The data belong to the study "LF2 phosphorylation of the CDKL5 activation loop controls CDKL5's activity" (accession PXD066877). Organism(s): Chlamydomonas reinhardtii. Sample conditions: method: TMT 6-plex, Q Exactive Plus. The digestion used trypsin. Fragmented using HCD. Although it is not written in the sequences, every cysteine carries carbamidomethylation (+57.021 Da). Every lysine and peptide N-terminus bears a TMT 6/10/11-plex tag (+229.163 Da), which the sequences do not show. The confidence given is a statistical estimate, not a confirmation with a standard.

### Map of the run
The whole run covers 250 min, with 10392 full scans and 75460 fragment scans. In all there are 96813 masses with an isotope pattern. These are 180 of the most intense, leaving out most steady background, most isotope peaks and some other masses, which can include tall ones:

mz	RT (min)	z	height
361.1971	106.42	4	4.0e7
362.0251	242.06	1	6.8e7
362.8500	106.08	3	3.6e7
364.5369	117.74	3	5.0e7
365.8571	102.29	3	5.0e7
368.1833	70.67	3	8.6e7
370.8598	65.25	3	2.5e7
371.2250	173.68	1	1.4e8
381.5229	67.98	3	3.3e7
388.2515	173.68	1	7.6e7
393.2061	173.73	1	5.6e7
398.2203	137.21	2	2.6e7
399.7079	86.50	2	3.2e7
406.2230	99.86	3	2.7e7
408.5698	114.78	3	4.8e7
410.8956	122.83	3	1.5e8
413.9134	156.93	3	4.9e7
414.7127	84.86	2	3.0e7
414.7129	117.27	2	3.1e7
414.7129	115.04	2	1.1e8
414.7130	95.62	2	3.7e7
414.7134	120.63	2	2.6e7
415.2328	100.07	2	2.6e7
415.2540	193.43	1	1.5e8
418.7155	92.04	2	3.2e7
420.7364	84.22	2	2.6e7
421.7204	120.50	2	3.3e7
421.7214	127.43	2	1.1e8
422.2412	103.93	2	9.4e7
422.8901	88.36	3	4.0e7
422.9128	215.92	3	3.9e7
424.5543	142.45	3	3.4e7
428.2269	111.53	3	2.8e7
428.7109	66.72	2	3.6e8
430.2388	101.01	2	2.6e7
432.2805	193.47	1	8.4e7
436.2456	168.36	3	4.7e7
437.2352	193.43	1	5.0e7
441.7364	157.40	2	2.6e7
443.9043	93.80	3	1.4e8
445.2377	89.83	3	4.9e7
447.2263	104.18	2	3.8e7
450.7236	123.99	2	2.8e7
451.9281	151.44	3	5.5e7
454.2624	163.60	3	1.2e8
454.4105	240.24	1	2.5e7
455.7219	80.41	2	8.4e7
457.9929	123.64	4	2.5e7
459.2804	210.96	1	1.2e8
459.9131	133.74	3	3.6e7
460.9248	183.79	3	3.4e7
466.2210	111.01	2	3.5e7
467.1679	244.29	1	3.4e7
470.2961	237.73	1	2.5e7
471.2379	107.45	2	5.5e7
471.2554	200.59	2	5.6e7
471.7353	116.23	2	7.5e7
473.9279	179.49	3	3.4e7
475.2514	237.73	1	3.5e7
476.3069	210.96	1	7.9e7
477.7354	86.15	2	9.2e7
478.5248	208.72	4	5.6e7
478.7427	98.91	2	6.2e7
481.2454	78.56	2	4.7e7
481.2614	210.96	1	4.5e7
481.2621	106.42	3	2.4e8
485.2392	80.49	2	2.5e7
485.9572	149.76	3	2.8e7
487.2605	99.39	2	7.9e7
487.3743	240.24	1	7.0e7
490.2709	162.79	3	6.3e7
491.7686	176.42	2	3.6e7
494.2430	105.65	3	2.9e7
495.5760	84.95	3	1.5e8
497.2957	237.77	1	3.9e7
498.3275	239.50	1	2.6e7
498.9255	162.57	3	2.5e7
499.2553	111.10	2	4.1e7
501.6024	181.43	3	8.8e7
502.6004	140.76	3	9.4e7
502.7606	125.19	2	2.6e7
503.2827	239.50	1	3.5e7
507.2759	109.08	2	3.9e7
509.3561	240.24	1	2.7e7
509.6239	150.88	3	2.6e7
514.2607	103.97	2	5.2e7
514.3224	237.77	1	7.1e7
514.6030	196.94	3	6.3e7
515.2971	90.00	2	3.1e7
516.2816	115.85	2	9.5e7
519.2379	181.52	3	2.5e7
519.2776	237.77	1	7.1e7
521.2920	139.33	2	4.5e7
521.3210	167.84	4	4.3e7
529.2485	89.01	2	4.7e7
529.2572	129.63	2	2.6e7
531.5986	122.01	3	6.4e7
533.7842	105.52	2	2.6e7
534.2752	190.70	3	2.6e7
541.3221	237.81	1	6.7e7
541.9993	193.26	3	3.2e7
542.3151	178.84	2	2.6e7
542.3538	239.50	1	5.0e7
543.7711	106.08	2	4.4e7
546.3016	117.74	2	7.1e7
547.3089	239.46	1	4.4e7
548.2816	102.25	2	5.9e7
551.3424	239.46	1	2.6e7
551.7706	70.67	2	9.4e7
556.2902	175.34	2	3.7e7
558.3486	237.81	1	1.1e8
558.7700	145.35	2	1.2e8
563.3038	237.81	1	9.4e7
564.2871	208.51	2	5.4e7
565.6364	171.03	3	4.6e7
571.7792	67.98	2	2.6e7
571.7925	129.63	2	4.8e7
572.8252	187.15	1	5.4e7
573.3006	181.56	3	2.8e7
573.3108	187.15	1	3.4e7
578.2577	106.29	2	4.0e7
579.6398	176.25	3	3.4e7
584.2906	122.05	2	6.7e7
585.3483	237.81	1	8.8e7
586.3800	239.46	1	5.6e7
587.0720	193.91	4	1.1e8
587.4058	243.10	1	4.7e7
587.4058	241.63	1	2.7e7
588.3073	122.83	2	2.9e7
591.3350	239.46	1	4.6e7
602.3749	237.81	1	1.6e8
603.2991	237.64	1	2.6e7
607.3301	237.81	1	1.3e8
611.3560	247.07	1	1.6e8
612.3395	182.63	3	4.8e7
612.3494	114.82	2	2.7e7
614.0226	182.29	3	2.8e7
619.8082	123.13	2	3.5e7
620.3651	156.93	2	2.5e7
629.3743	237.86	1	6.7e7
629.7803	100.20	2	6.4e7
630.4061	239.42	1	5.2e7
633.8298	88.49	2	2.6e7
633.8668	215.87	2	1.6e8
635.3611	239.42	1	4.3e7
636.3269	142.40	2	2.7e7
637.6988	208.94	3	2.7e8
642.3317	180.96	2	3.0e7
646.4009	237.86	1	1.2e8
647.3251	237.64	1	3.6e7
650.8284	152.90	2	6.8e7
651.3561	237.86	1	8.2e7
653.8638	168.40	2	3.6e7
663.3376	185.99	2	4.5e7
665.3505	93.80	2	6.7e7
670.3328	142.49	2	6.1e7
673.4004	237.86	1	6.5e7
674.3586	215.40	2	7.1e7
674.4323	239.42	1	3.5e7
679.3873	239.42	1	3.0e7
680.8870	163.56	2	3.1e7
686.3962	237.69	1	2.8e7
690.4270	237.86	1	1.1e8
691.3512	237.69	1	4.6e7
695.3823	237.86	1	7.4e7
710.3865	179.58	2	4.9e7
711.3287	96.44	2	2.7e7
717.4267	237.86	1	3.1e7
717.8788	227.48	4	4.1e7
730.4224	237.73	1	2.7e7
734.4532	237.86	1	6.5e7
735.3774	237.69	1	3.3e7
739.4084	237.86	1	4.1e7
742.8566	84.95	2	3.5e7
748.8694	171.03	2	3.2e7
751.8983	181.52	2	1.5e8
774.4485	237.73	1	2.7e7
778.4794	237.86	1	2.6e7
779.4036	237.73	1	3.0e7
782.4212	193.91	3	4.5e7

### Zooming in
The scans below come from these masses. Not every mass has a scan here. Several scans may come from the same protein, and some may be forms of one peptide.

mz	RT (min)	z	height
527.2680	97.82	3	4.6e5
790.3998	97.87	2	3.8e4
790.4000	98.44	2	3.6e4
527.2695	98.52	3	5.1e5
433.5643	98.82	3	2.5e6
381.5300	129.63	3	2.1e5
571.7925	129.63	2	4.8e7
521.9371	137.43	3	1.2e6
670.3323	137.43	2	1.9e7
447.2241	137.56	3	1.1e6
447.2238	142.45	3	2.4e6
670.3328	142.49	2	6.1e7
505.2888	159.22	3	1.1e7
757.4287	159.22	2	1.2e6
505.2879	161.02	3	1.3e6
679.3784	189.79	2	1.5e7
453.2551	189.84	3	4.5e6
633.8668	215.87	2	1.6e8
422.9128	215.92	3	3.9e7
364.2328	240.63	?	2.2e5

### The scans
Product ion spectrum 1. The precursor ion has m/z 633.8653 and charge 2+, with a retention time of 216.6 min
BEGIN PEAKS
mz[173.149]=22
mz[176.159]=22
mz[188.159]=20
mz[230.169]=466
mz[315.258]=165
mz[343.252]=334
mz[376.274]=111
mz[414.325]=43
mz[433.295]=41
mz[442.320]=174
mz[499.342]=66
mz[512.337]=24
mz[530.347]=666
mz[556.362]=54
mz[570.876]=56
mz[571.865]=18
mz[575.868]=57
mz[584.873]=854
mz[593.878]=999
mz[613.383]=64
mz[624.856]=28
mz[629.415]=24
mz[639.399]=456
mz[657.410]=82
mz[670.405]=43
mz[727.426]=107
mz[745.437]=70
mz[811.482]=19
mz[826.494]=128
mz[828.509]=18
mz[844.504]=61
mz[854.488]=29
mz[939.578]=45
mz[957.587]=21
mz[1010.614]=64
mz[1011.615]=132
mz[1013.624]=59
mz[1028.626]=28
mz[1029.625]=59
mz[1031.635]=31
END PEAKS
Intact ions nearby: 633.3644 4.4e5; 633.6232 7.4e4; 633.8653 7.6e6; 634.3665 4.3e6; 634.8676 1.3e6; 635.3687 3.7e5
Assignments: 376.274 = y1; 433.295 = y2; 530.347 = y3; 343.252 = b1; 442.320 = b2; 499.342 = b3; 556.362 = b4; 512.337 = y3-H2O; 613.383 = y4-H3PO4; 670.405 = y5-H3PO4; 727.426 = y6-H3PO4; 826.494 = y7-H3PO4; 639.399 = b5-H3PO4; 315.258 = a1; 414.325 = a2; 584.873 = prec-H3PO4++; 624.856 = prec-H2O++; 230.169 = intact tag
Putative IDs:
1. LVGGT[+79.9663]PGK, probability 0.99
From: Trichohyalin-plectin-homology domain-containing protein (CHLRE_02g073500v5, A0A2K3DZY8)

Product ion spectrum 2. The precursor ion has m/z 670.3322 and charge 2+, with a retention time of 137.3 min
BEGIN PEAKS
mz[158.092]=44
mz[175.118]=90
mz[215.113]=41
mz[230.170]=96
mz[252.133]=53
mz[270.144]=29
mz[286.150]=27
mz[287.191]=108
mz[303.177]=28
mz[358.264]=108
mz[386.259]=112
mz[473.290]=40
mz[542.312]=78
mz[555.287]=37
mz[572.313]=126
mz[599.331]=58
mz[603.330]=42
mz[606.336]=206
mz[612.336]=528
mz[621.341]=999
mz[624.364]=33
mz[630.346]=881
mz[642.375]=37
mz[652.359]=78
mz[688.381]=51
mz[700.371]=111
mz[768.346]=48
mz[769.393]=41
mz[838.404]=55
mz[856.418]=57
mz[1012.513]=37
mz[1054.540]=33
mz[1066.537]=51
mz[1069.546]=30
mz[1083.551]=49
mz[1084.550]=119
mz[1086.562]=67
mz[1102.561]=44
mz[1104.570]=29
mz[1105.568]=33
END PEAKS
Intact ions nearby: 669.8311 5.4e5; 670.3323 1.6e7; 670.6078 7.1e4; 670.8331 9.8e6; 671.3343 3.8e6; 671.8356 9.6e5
Assignments: 175.118 = y1; 303.177 = y3; 572.313 = y6; 700.371 = y8; 287.191 = b1; 386.259 = b2; 473.290 = b3; 768.346 = b6; 158.092 = y1-NH3; 215.113 = y2-NH3; 286.150 = y3-NH3; 555.287 = y6-NH3; 769.393 = y9-H3PO4; 856.418 = y10-H3PO4; 542.312 = b4-H3PO4; 599.331 = b5-H3PO4; 358.264 = a2; 621.341 = prec-H3PO4++; 252.133 = internal-PAT-H2O; 270.144 = internal-PAT; 230.170 = intact tag
Putative IDs:
1. GVSS[+79.9663]GAPATAGR, probability 0.99
From: Trichohyalin-plectin-homology domain-containing protein (CHLRE_02g073500v5, A0A2K3DZY8)

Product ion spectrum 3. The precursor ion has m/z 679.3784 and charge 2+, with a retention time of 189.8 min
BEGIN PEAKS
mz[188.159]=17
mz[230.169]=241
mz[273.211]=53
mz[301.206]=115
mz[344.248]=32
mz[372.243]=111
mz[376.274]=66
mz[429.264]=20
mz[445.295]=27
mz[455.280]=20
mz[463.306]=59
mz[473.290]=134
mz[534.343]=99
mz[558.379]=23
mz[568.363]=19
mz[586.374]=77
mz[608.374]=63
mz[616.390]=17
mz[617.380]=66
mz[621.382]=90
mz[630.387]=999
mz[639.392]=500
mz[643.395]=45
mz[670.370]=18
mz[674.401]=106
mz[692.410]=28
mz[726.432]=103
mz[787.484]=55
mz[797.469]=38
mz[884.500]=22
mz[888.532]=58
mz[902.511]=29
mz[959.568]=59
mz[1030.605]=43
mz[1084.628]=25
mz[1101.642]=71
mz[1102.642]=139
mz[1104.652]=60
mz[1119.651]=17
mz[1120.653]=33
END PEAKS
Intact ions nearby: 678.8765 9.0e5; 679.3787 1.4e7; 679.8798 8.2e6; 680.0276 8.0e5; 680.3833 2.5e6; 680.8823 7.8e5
Assignments: 376.274 = y1; 463.306 = y2; 534.343 = y3; 301.206 = b1; 372.243 = b2; 473.290 = b3; 586.374 = b4; 643.395 = b5; 617.380 = y4-H3PO4; 674.401 = y5-H3PO4; 787.484 = y6-H3PO4; 888.532 = y7-H3PO4; 959.568 = y8-H3PO4; 455.280 = b3-H2O; 568.363 = b4-H2O; 726.432 = b6-H3PO4; 797.469 = b7-H3PO4; 884.500 = b8-H3PO4; 273.211 = a1; 344.248 = a2; 445.295 = a3; 558.379 = a4; 630.387 = prec-H3PO4++; 670.370 = prec-H2O++; 230.169 = intact tag
Putative IDs:
1. AATLGT[+79.9663]ASK, probability 0.99
From: Trichohyalin-plectin-homology domain-containing protein (CHLRE_02g073500v5, A0A2K3DZY8)

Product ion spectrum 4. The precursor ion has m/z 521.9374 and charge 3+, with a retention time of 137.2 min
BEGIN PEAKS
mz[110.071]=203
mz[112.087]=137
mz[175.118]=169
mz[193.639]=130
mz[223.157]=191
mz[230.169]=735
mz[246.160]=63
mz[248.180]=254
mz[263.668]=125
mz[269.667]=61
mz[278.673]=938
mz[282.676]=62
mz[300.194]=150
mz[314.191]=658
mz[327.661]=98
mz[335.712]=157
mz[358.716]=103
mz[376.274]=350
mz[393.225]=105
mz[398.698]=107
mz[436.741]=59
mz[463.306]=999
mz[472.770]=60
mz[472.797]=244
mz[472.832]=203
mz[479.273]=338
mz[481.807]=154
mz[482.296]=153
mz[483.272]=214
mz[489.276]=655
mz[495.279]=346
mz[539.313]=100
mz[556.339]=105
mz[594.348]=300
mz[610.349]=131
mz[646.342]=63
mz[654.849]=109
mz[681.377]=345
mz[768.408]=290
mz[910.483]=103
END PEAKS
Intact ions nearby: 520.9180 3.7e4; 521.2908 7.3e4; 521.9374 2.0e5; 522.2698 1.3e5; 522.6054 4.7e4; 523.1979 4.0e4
Assignments: 376.274 = y1; 463.306 = y2; 594.348 = y3; 681.377 = y4; 768.408 = y5; 910.483 = y7; 193.639 = b1++; 327.661 = b3++; 398.698 = b5++; 556.339 = b3-H3PO4; 278.673 = b3-H3PO4++; 314.191 = b4-H3PO4++; 393.225 = b6-H3PO4++; 436.741 = b7-H3PO4++; 489.276 = prec-H3PO4+++; 112.087 = imm R-NH3; 230.169 = intact tag
Putative IDs:
1. RST[+79.9663]AASSMSK, probability 0.80
2. RS[+79.9663]TAASSMSK, probability 0.15
Localization is not certain.
From: Trichohyalin-plectin-homology domain-containing protein (CHLRE_02g073500v5, A0A2K3DZY8)

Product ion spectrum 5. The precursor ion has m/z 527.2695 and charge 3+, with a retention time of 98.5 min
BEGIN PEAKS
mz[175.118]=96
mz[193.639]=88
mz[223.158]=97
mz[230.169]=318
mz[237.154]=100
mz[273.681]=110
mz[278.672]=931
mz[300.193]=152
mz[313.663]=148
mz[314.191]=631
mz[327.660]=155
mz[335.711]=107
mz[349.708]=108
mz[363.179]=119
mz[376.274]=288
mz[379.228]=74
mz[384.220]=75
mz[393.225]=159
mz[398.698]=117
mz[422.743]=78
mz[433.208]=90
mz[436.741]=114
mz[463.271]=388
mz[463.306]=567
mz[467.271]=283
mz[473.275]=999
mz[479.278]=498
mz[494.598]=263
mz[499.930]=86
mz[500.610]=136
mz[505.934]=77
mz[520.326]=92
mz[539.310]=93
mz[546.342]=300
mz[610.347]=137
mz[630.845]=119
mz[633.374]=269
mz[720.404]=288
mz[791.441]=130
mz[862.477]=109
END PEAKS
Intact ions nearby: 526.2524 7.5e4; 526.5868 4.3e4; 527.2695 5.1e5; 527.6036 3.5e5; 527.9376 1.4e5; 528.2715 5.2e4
Assignments: 376.274 = y1; 463.306 = y2; 193.639 = b1++; 237.154 = b2++; 327.660 = b3++; 363.179 = b4++; 398.698 = b5++; 546.342 = y3-CH4SO; 633.374 = y4-CH4SO; 720.404 = y5-CH4SO; 791.441 = y6-CH4SO; 862.477 = y7-CH4SO; 278.672 = b3-H3PO4++; 314.191 = b4-H3PO4++; 349.708 = b5-H3PO4++; 393.225 = b6-H3PO4++; 433.208 = b6-H2O++; 436.741 = b7-H3PO4++; 505.934 = prec-CH4SO+++; 230.169 = intact tag
Putative IDs:
1. RST[+79.9663]AASSM[+15.9949]SK, probability 0.90
2. RS[+79.9663]TAASSM[+15.9949]SK, probability 0.10
Localization is not certain.
From: Trichohyalin-plectin-homology domain-containing protein (CHLRE_02g073500v5, A0A2K3DZY8)

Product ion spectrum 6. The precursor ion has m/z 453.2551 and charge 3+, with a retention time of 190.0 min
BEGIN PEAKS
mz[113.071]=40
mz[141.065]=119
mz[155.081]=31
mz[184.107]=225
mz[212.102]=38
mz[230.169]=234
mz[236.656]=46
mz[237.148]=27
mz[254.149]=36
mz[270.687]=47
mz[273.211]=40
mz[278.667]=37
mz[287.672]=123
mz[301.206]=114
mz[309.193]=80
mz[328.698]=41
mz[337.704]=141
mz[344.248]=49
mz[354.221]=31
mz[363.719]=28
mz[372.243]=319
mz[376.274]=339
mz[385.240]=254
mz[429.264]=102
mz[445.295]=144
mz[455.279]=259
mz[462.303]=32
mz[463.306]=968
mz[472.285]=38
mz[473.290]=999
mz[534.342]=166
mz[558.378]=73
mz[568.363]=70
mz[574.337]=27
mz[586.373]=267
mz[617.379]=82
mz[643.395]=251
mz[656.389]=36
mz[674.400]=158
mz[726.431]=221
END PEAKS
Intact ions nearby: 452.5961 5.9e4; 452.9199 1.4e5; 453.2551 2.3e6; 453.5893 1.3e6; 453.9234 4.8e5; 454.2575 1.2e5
The same neutral mass as scan 3, at another charge and at about the same time. Shared peaks include scan 3's b1, b2, b3, b4, b5, y1, y2 and y3.
Assignments: 376.274 = y1; 463.306 = y2; 534.342 = y3; 301.206 = b1; 372.243 = b2; 473.290 = b3; 586.373 = b4; 643.395 = b5; 617.379 = y4-H3PO4; 309.193 = y4-H3PO4++; 674.400 = y5-H3PO4; 337.704 = y5-H3PO4++; 455.279 = b3-H2O; 568.363 = b4-H2O; 726.431 = b6-H3PO4; 273.211 = a1; 344.248 = a2; 445.295 = a3; 558.378 = a4; 230.169 = intact tag
Putative IDs:
1. AATLGT[+79.9663]ASK, probability 0.99
From: Trichohyalin-plectin-homology domain-containing protein (CHLRE_02g073500v5, A0A2K3DZY8)

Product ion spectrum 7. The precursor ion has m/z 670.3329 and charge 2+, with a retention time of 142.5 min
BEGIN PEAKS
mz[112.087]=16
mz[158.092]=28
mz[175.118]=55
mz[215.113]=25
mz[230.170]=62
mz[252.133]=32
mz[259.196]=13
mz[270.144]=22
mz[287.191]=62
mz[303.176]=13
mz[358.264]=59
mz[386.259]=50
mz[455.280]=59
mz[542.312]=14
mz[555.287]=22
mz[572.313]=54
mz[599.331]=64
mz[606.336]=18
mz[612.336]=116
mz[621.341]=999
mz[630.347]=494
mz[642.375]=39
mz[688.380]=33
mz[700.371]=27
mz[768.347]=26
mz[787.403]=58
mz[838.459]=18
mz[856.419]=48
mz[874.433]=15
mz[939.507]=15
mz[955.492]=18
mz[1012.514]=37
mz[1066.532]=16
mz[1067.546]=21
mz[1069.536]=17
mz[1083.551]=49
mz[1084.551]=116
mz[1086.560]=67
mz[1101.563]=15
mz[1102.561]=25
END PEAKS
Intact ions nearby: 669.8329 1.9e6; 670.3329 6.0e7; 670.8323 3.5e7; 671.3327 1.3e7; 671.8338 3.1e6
Same precursor as scan 2, but 5 min later. A modification may sit on another residue here, which would move the fragments between the two sites. The peaks in common include that scan's b1, b2, b6, y1, y3, y6 and y8.
Assignments: 175.118 = y1; 303.176 = y3; 572.313 = y6; 700.371 = y8; 787.403 = y9; 287.191 = b1; 386.259 = b2; 768.347 = b6; 158.092 = y1-NH3; 215.113 = y2-NH3; 555.287 = y6-NH3; 856.419 = y10-H3PO4; 955.492 = y11-H3PO4; 455.280 = b3-H3PO4; 542.312 = b4-H3PO4; 599.331 = b5-H3PO4; 838.459 = b8-H3PO4; 939.507 = b9-H3PO4; 259.196 = a1; 358.264 = a2; 621.341 = prec-H3PO4++; 252.133 = internal-PAT-H2O; 270.144 = internal-PAT; 112.087 = imm R-NH3; 230.170 = intact tag
Putative IDs:
1. GVS[+79.9663]SGAPATAGR, probability 0.99
From: Trichohyalin-plectin-homology domain-containing protein (CHLRE_02g073500v5, A0A2K3DZY8)

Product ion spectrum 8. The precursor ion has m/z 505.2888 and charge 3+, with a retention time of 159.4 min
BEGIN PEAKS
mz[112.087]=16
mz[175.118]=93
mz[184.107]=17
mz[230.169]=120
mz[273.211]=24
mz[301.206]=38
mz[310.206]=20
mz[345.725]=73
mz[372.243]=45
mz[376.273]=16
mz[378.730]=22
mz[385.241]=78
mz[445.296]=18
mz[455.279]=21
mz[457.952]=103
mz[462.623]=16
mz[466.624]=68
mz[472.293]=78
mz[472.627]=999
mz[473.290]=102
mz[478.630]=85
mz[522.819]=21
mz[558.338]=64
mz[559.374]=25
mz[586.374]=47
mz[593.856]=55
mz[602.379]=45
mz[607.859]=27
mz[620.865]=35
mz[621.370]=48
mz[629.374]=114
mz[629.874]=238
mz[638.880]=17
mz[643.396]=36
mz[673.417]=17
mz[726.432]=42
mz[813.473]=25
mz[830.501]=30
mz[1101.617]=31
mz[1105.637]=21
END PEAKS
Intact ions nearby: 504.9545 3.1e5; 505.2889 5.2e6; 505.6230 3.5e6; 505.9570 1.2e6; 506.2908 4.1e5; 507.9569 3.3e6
Relative to scan 6, this peptide measures about 156.10 Da heavier. Shared peaks include scan 6's b1, b2, b3, b4 and b5.
Assignments: 175.118 = y1; 310.206 = y3++; 345.725 = y4++; 301.206 = b1; 372.243 = b2; 473.290 = b3; 586.374 = b4; 643.396 = b5; 602.379 = y3-NH3; 673.417 = y4-NH3; 830.501 = y6-H3PO4; 472.293 = y7-H3PO4++; 522.819 = y8-H3PO4++; 558.338 = y9-H3PO4++; 455.279 = b3-H2O; 726.432 = b6-H3PO4; 273.211 = a1; 445.296 = a3; 472.627 = prec-H3PO4+++; 112.087 = imm R-NH3; 230.169 = intact tag
Putative IDs:
1. AATLGT[+79.9663]ASKR, probability 0.99
From: Trichohyalin-plectin-homology domain-containing protein (CHLRE_02g073500v5, A0A2K3DZY8)

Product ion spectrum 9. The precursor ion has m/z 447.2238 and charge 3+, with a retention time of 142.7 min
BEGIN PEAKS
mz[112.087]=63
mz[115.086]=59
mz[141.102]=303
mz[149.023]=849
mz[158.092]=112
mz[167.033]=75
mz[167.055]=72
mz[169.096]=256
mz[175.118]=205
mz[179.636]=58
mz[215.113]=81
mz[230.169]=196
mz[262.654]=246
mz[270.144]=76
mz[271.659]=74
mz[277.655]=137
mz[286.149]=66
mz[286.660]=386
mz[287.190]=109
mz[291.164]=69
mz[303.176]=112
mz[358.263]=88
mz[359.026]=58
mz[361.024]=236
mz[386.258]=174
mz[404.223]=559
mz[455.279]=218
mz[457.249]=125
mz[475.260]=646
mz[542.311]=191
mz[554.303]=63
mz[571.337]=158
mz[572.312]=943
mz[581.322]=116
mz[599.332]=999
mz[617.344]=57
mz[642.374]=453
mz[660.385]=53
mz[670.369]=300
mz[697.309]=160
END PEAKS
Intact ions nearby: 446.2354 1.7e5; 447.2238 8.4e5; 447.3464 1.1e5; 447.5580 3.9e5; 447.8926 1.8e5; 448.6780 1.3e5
Same neutral mass as scan 2, in a different charge state, but 5 min later. A modification may sit on another residue here, which would move the fragments between the two sites. Recurring here: that scan's b1, b2, y1, y3 and y6.
Assignments: 175.118 = y1; 303.176 = y3; 404.223 = y4; 475.260 = y5; 572.312 = y6; 286.660 = y6++; 287.190 = b1; 386.258 = b2; 697.309 = b5; 158.092 = y1-NH3; 215.113 = y2-NH3; 286.149 = y3-NH3; 457.249 = y5-H2O; 554.303 = y6-H2O; 277.655 = y6-H2O++; 455.279 = b3-H3PO4; 542.311 = b4-H3PO4; 599.332 = b5-H3PO4; 670.369 = b6-H3PO4; 358.263 = a2; 141.102 = internal-AP-CO; 169.096 = internal-AP; 270.144 = internal-PAT; 112.087 = imm R-NH3; 230.169 = intact tag
Putative IDs:
1. GVS[+79.9663]SGAPATAGR, probability 0.90
2. GVSS[+79.9663]GAPATAGR, probability 0.10
Localization is not certain.
From: Trichohyalin-plectin-homology domain-containing protein (CHLRE_02g073500v5, A0A2K3DZY8)

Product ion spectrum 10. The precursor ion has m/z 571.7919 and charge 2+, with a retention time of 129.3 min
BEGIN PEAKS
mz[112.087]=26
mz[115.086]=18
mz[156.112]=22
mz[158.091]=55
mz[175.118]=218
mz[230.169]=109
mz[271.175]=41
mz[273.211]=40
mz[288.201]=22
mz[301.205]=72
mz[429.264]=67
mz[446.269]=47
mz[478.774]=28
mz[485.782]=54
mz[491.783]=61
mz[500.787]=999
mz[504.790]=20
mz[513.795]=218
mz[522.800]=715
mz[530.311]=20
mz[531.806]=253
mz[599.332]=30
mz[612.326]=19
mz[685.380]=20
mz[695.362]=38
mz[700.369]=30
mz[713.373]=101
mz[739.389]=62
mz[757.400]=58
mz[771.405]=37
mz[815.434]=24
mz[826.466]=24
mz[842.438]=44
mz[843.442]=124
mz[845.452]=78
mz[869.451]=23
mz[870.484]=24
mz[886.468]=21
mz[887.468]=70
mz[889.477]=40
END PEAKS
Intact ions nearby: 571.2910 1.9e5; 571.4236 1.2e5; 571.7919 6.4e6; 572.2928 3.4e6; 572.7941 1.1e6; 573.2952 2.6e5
Assignments: 175.118 = y1; 288.201 = y2; 446.269 = y4; 301.205 = b1; 429.264 = b2; 530.311 = b3; 158.091 = y1-NH3; 271.175 = y2-NH3; 599.332 = b4-H3PO4; 757.400 = b6-H3PO4; 870.484 = b7-H3PO4; 273.211 = a1; 522.800 = prec-H3PO4++; 112.087 = imm R-NH3; 230.169 = intact tag
Putative IDs:
1. AQTS[+79.9663]GTLR, probability 0.95
From: Trichohyalin-plectin-homology domain-containing protein (CHLRE_02g073500v5, A0A2K3DZY8)

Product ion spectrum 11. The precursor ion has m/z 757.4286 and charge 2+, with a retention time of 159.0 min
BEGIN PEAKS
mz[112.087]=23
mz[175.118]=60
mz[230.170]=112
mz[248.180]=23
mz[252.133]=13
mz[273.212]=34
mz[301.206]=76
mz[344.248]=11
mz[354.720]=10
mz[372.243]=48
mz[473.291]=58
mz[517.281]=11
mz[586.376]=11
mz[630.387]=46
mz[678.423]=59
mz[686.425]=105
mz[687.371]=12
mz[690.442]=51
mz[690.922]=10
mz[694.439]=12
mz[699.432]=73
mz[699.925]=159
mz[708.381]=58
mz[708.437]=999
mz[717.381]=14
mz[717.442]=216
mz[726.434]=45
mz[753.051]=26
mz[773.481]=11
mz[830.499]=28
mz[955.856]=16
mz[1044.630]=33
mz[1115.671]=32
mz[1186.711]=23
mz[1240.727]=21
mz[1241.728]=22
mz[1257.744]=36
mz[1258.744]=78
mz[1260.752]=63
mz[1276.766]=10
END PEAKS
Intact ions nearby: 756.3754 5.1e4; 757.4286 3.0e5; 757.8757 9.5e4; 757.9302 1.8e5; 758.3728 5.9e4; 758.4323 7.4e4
Same neutral mass as scan 8, at another charge and at about the same time. Recurring here: scan 8's b1, b2, b3, b4 and y1.
Assignments: 175.118 = y1; 690.442 = y4; 301.206 = b1; 372.243 = b2; 473.291 = b3; 586.376 = b4; 773.481 = y5-H3PO4; 830.499 = y6-H3PO4; 1044.630 = y8-H3PO4; 1115.671 = y9-H3PO4; 726.434 = b6-H3PO4; 273.212 = a1; 344.248 = a2; 708.437 = prec-H3PO4++; 112.087 = imm R-NH3; 230.170 = intact tag
Putative IDs:
1. AATLGT[+79.9663]ASKR, probability 0.95
From: Trichohyalin-plectin-homology domain-containing protein (CHLRE_02g073500v5, A0A2K3DZY8)

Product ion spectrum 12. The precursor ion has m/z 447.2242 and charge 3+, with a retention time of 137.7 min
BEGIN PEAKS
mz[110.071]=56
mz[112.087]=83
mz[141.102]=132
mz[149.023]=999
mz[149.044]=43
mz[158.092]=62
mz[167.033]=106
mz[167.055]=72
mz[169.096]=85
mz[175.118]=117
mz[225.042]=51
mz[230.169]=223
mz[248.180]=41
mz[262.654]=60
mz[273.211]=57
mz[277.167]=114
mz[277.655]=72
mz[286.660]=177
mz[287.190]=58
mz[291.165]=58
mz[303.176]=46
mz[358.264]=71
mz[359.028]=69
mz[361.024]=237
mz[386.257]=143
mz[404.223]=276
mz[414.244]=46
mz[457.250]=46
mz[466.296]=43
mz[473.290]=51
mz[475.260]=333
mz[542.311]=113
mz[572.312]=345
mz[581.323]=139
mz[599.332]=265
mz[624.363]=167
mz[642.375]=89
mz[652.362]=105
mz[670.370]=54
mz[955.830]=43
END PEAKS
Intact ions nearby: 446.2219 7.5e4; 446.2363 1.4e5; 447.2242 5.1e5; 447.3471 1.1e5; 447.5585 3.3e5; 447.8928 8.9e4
Same neutral mass as scan 7, in a different charge state, but 5 min earlier. A modification may sit on another residue here, which would move the fragments between the two sites. Shared peaks include scan 7's b1, b2, y1, y3 and y6.
Assignments: 175.118 = y1; 303.176 = y3; 404.223 = y4; 475.260 = y5; 572.312 = y6; 286.660 = y6++; 287.190 = b1; 386.257 = b2; 473.290 = b3; 158.092 = y1-NH3; 457.250 = y5-H2O; 277.655 = y6-H2O++; 542.311 = b4-H3PO4; 599.332 = b5-H3PO4; 670.370 = b6-H3PO4; 358.264 = a2; 141.102 = internal-AP-CO; 169.096 = internal-AP; 112.087 = imm R-NH3; 230.169 = intact tag
Putative IDs:
1. GVSS[+79.9663]GAPATAGR, probability 0.95
From: Trichohyalin-plectin-homology domain-containing protein (CHLRE_02g073500v5, A0A2K3DZY8)

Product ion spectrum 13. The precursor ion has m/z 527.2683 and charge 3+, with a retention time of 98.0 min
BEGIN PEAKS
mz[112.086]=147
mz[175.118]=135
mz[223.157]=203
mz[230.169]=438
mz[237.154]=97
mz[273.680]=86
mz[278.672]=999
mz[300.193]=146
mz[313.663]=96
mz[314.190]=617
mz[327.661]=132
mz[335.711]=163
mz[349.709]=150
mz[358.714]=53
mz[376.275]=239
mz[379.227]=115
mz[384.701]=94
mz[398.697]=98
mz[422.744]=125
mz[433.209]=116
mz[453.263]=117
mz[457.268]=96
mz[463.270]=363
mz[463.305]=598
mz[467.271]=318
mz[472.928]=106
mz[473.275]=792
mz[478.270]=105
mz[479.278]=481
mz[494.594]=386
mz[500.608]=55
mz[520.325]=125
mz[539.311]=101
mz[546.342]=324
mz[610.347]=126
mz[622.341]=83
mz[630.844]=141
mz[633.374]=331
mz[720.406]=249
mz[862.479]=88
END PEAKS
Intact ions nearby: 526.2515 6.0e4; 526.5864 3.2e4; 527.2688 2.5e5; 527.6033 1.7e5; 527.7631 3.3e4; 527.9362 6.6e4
Same precursor as scan 5. Recurring here: that scan's b2++, b3++, b5++, y1 and y2.
Assignments: 376.275 = y1; 463.305 = y2; 237.154 = b2++; 327.661 = b3++; 398.697 = b5++; 546.342 = y3-CH4SO; 633.374 = y4-CH4SO; 720.406 = y5-CH4SO; 862.479 = y7-CH4SO; 278.672 = b3-H3PO4++; 314.190 = b4-H3PO4++; 349.709 = b5-H3PO4++; 433.209 = b6-H2O++; 112.086 = imm R-NH3; 230.169 = intact tag
Putative IDs:
1. RST[+79.9663]AASSM[+15.9949]SK, probability 0.90
2. RS[+79.9663]TAASSM[+15.9949]SK, probability 0.05
Localization is not certain.
From: Trichohyalin-plectin-homology domain-containing protein (CHLRE_02g073500v5, A0A2K3DZY8)

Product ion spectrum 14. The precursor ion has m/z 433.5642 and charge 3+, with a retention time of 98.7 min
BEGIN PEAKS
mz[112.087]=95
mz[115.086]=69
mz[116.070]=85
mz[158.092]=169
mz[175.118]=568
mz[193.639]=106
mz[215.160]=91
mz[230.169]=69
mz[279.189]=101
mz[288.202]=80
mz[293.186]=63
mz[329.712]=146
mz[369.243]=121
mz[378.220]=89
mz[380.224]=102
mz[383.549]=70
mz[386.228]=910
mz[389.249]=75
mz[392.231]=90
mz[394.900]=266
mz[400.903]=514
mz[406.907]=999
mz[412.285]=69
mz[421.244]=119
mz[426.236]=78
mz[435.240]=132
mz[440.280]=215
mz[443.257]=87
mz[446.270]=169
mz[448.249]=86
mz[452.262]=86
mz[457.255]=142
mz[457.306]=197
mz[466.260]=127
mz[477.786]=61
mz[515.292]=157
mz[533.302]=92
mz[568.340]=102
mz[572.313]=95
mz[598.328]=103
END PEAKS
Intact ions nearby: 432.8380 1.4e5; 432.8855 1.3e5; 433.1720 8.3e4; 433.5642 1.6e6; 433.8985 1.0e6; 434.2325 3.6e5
Against scan 10, the neutral mass is about 156.10 Da heavier. Shared peaks include scan 10's y1, y2 and y4. Moved by the same mass: scan 10's b1 to 457.306 (b2 here).
Assignments: 175.118 = y1; 288.202 = y2; 389.249 = y3; 446.270 = y4; 193.639 = b1++; 457.306 = b2; 293.186 = b3++; 158.092 = y1-NH3; 515.292 = y5-H3PO4; 440.280 = b2-NH3; 568.340 = b3-NH3; 378.220 = b5-H3PO4++; 457.255 = b7-H3PO4++; 400.903 = prec-H3PO4+++; 112.087 = imm R-NH3; 230.169 = intact tag
Putative IDs:
1. RAQTS[+79.9663]GTLR, probability 0.60
2. RAQT[+79.9663]SGTLR, probability 0.35
Localization is not certain.
From: Trichohyalin-plectin-homology domain-containing protein (CHLRE_02g073500v5, A0A2K3DZY8)

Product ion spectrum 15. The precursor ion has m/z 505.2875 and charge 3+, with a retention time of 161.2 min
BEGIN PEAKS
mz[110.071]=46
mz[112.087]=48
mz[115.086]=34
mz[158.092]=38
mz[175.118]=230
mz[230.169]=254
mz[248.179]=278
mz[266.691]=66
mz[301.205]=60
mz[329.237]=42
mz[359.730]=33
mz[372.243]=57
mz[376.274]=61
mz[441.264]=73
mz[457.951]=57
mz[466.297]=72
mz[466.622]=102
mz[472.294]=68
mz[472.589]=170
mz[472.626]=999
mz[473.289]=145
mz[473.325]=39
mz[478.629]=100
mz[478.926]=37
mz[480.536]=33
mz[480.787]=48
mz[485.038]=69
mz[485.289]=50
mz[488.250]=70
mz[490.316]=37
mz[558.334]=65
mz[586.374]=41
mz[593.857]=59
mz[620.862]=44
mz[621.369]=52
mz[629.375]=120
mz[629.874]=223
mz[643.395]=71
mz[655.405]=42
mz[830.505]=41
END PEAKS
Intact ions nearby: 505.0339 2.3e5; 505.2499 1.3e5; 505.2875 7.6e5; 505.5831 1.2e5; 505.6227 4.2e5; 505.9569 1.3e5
Same neutral mass as scan 11, in a different charge state, but 2 min later. A modification may sit on another residue here, which would move the fragments between the two sites. The peaks in common include scan 11's b1, b2, b3, b4 and y1.
Assignments: 175.118 = y1; 266.691 = y2++; 301.205 = b1; 372.243 = b2; 473.289 = b3; 586.374 = b4; 643.395 = b5; 158.092 = y1-NH3; 830.505 = y6-H3PO4; 472.294 = y7-H3PO4++; 558.334 = y9-H3PO4++; 472.626 = prec-H3PO4+++; 112.087 = imm R-NH3; 230.169 = intact tag
Putative IDs:
1. AATLGTAS[+79.9663]KR, probability 0.65
2. AATLGT[+79.9663]ASKR, probability 0.35
Localization is not certain.
From: Trichohyalin-plectin-homology domain-containing protein (CHLRE_02g073500v5, A0A2K3DZY8)

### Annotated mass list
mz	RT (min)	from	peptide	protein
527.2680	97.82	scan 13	RST[+79.9663]AASSM[+15.9949]SK (site uncertain)	Trichohyalin-plectin-homology domain-containing protein (A0A2K3DZY8)
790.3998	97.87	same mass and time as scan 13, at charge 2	RST[+79.9663]AASSM[+15.9949]SK (site uncertain)	Trichohyalin-plectin-homology domain-containing protein (A0A2K3DZY8)
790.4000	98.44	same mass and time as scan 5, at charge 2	RST[+79.9663]AASSM[+15.9949]SK (site uncertain)	Trichohyalin-plectin-homology domain-containing protein (A0A2K3DZY8)
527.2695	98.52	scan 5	RST[+79.9663]AASSM[+15.9949]SK (site uncertain)	Trichohyalin-plectin-homology domain-containing protein (A0A2K3DZY8)
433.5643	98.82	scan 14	RAQTS[+79.9663]GTLR (site uncertain)	Trichohyalin-plectin-homology domain-containing protein (A0A2K3DZY8)
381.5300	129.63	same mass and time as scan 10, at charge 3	AQTS[+79.9663]GTLR	Trichohyalin-plectin-homology domain-containing protein (A0A2K3DZY8)
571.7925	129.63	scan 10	AQTS[+79.9663]GTLR	Trichohyalin-plectin-homology domain-containing protein (A0A2K3DZY8)
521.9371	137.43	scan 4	RST[+79.9663]AASSMSK (site uncertain)	Trichohyalin-plectin-homology domain-containing protein (A0A2K3DZY8)
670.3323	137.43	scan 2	GVSS[+79.9663]GAPATAGR	Trichohyalin-plectin-homology domain-containing protein (A0A2K3DZY8)
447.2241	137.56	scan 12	GVSS[+79.9663]GAPATAGR	Trichohyalin-plectin-homology domain-containing protein (A0A2K3DZY8)
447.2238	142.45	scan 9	GVS[+79.9663]SGAPATAGR (site uncertain)	Trichohyalin-plectin-homology domain-containing protein (A0A2K3DZY8)
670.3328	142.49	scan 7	GVS[+79.9663]SGAPATAGR	Trichohyalin-plectin-homology domain-containing protein (A0A2K3DZY8)
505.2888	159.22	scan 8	AATLGT[+79.9663]ASKR	Trichohyalin-plectin-homology domain-containing protein (A0A2K3DZY8)
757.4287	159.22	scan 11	AATLGT[+79.9663]ASKR	Trichohyalin-plectin-homology domain-containing protein (A0A2K3DZY8)
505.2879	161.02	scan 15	AATLGTAS[+79.9663]KR (site uncertain)	Trichohyalin-plectin-homology domain-containing protein (A0A2K3DZY8)
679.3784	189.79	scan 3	AATLGT[+79.9663]ASK	Trichohyalin-plectin-homology domain-containing protein (A0A2K3DZY8)
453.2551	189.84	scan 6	AATLGT[+79.9663]ASK	Trichohyalin-plectin-homology domain-containing protein (A0A2K3DZY8)
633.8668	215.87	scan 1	LVGGT[+79.9663]PGK	Trichohyalin-plectin-homology domain-containing protein (A0A2K3DZY8)
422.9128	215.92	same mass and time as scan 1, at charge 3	LVGGT[+79.9663]PGK	Trichohyalin-plectin-homology domain-containing protein (A0A2K3DZY8)
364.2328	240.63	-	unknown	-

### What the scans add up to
- Scans 1, 2, 3, 4, 5, 6, 7, 8, 9, 10, 11, 12, 13, 14 and 15: 7 peptides of Trichohyalin-plectin-homology domain-containing protein (CHLRE_02g073500v5, A0A2K3DZY8). These scans cover residues 22-51, 120-127 and 493-502 of its 502 residues.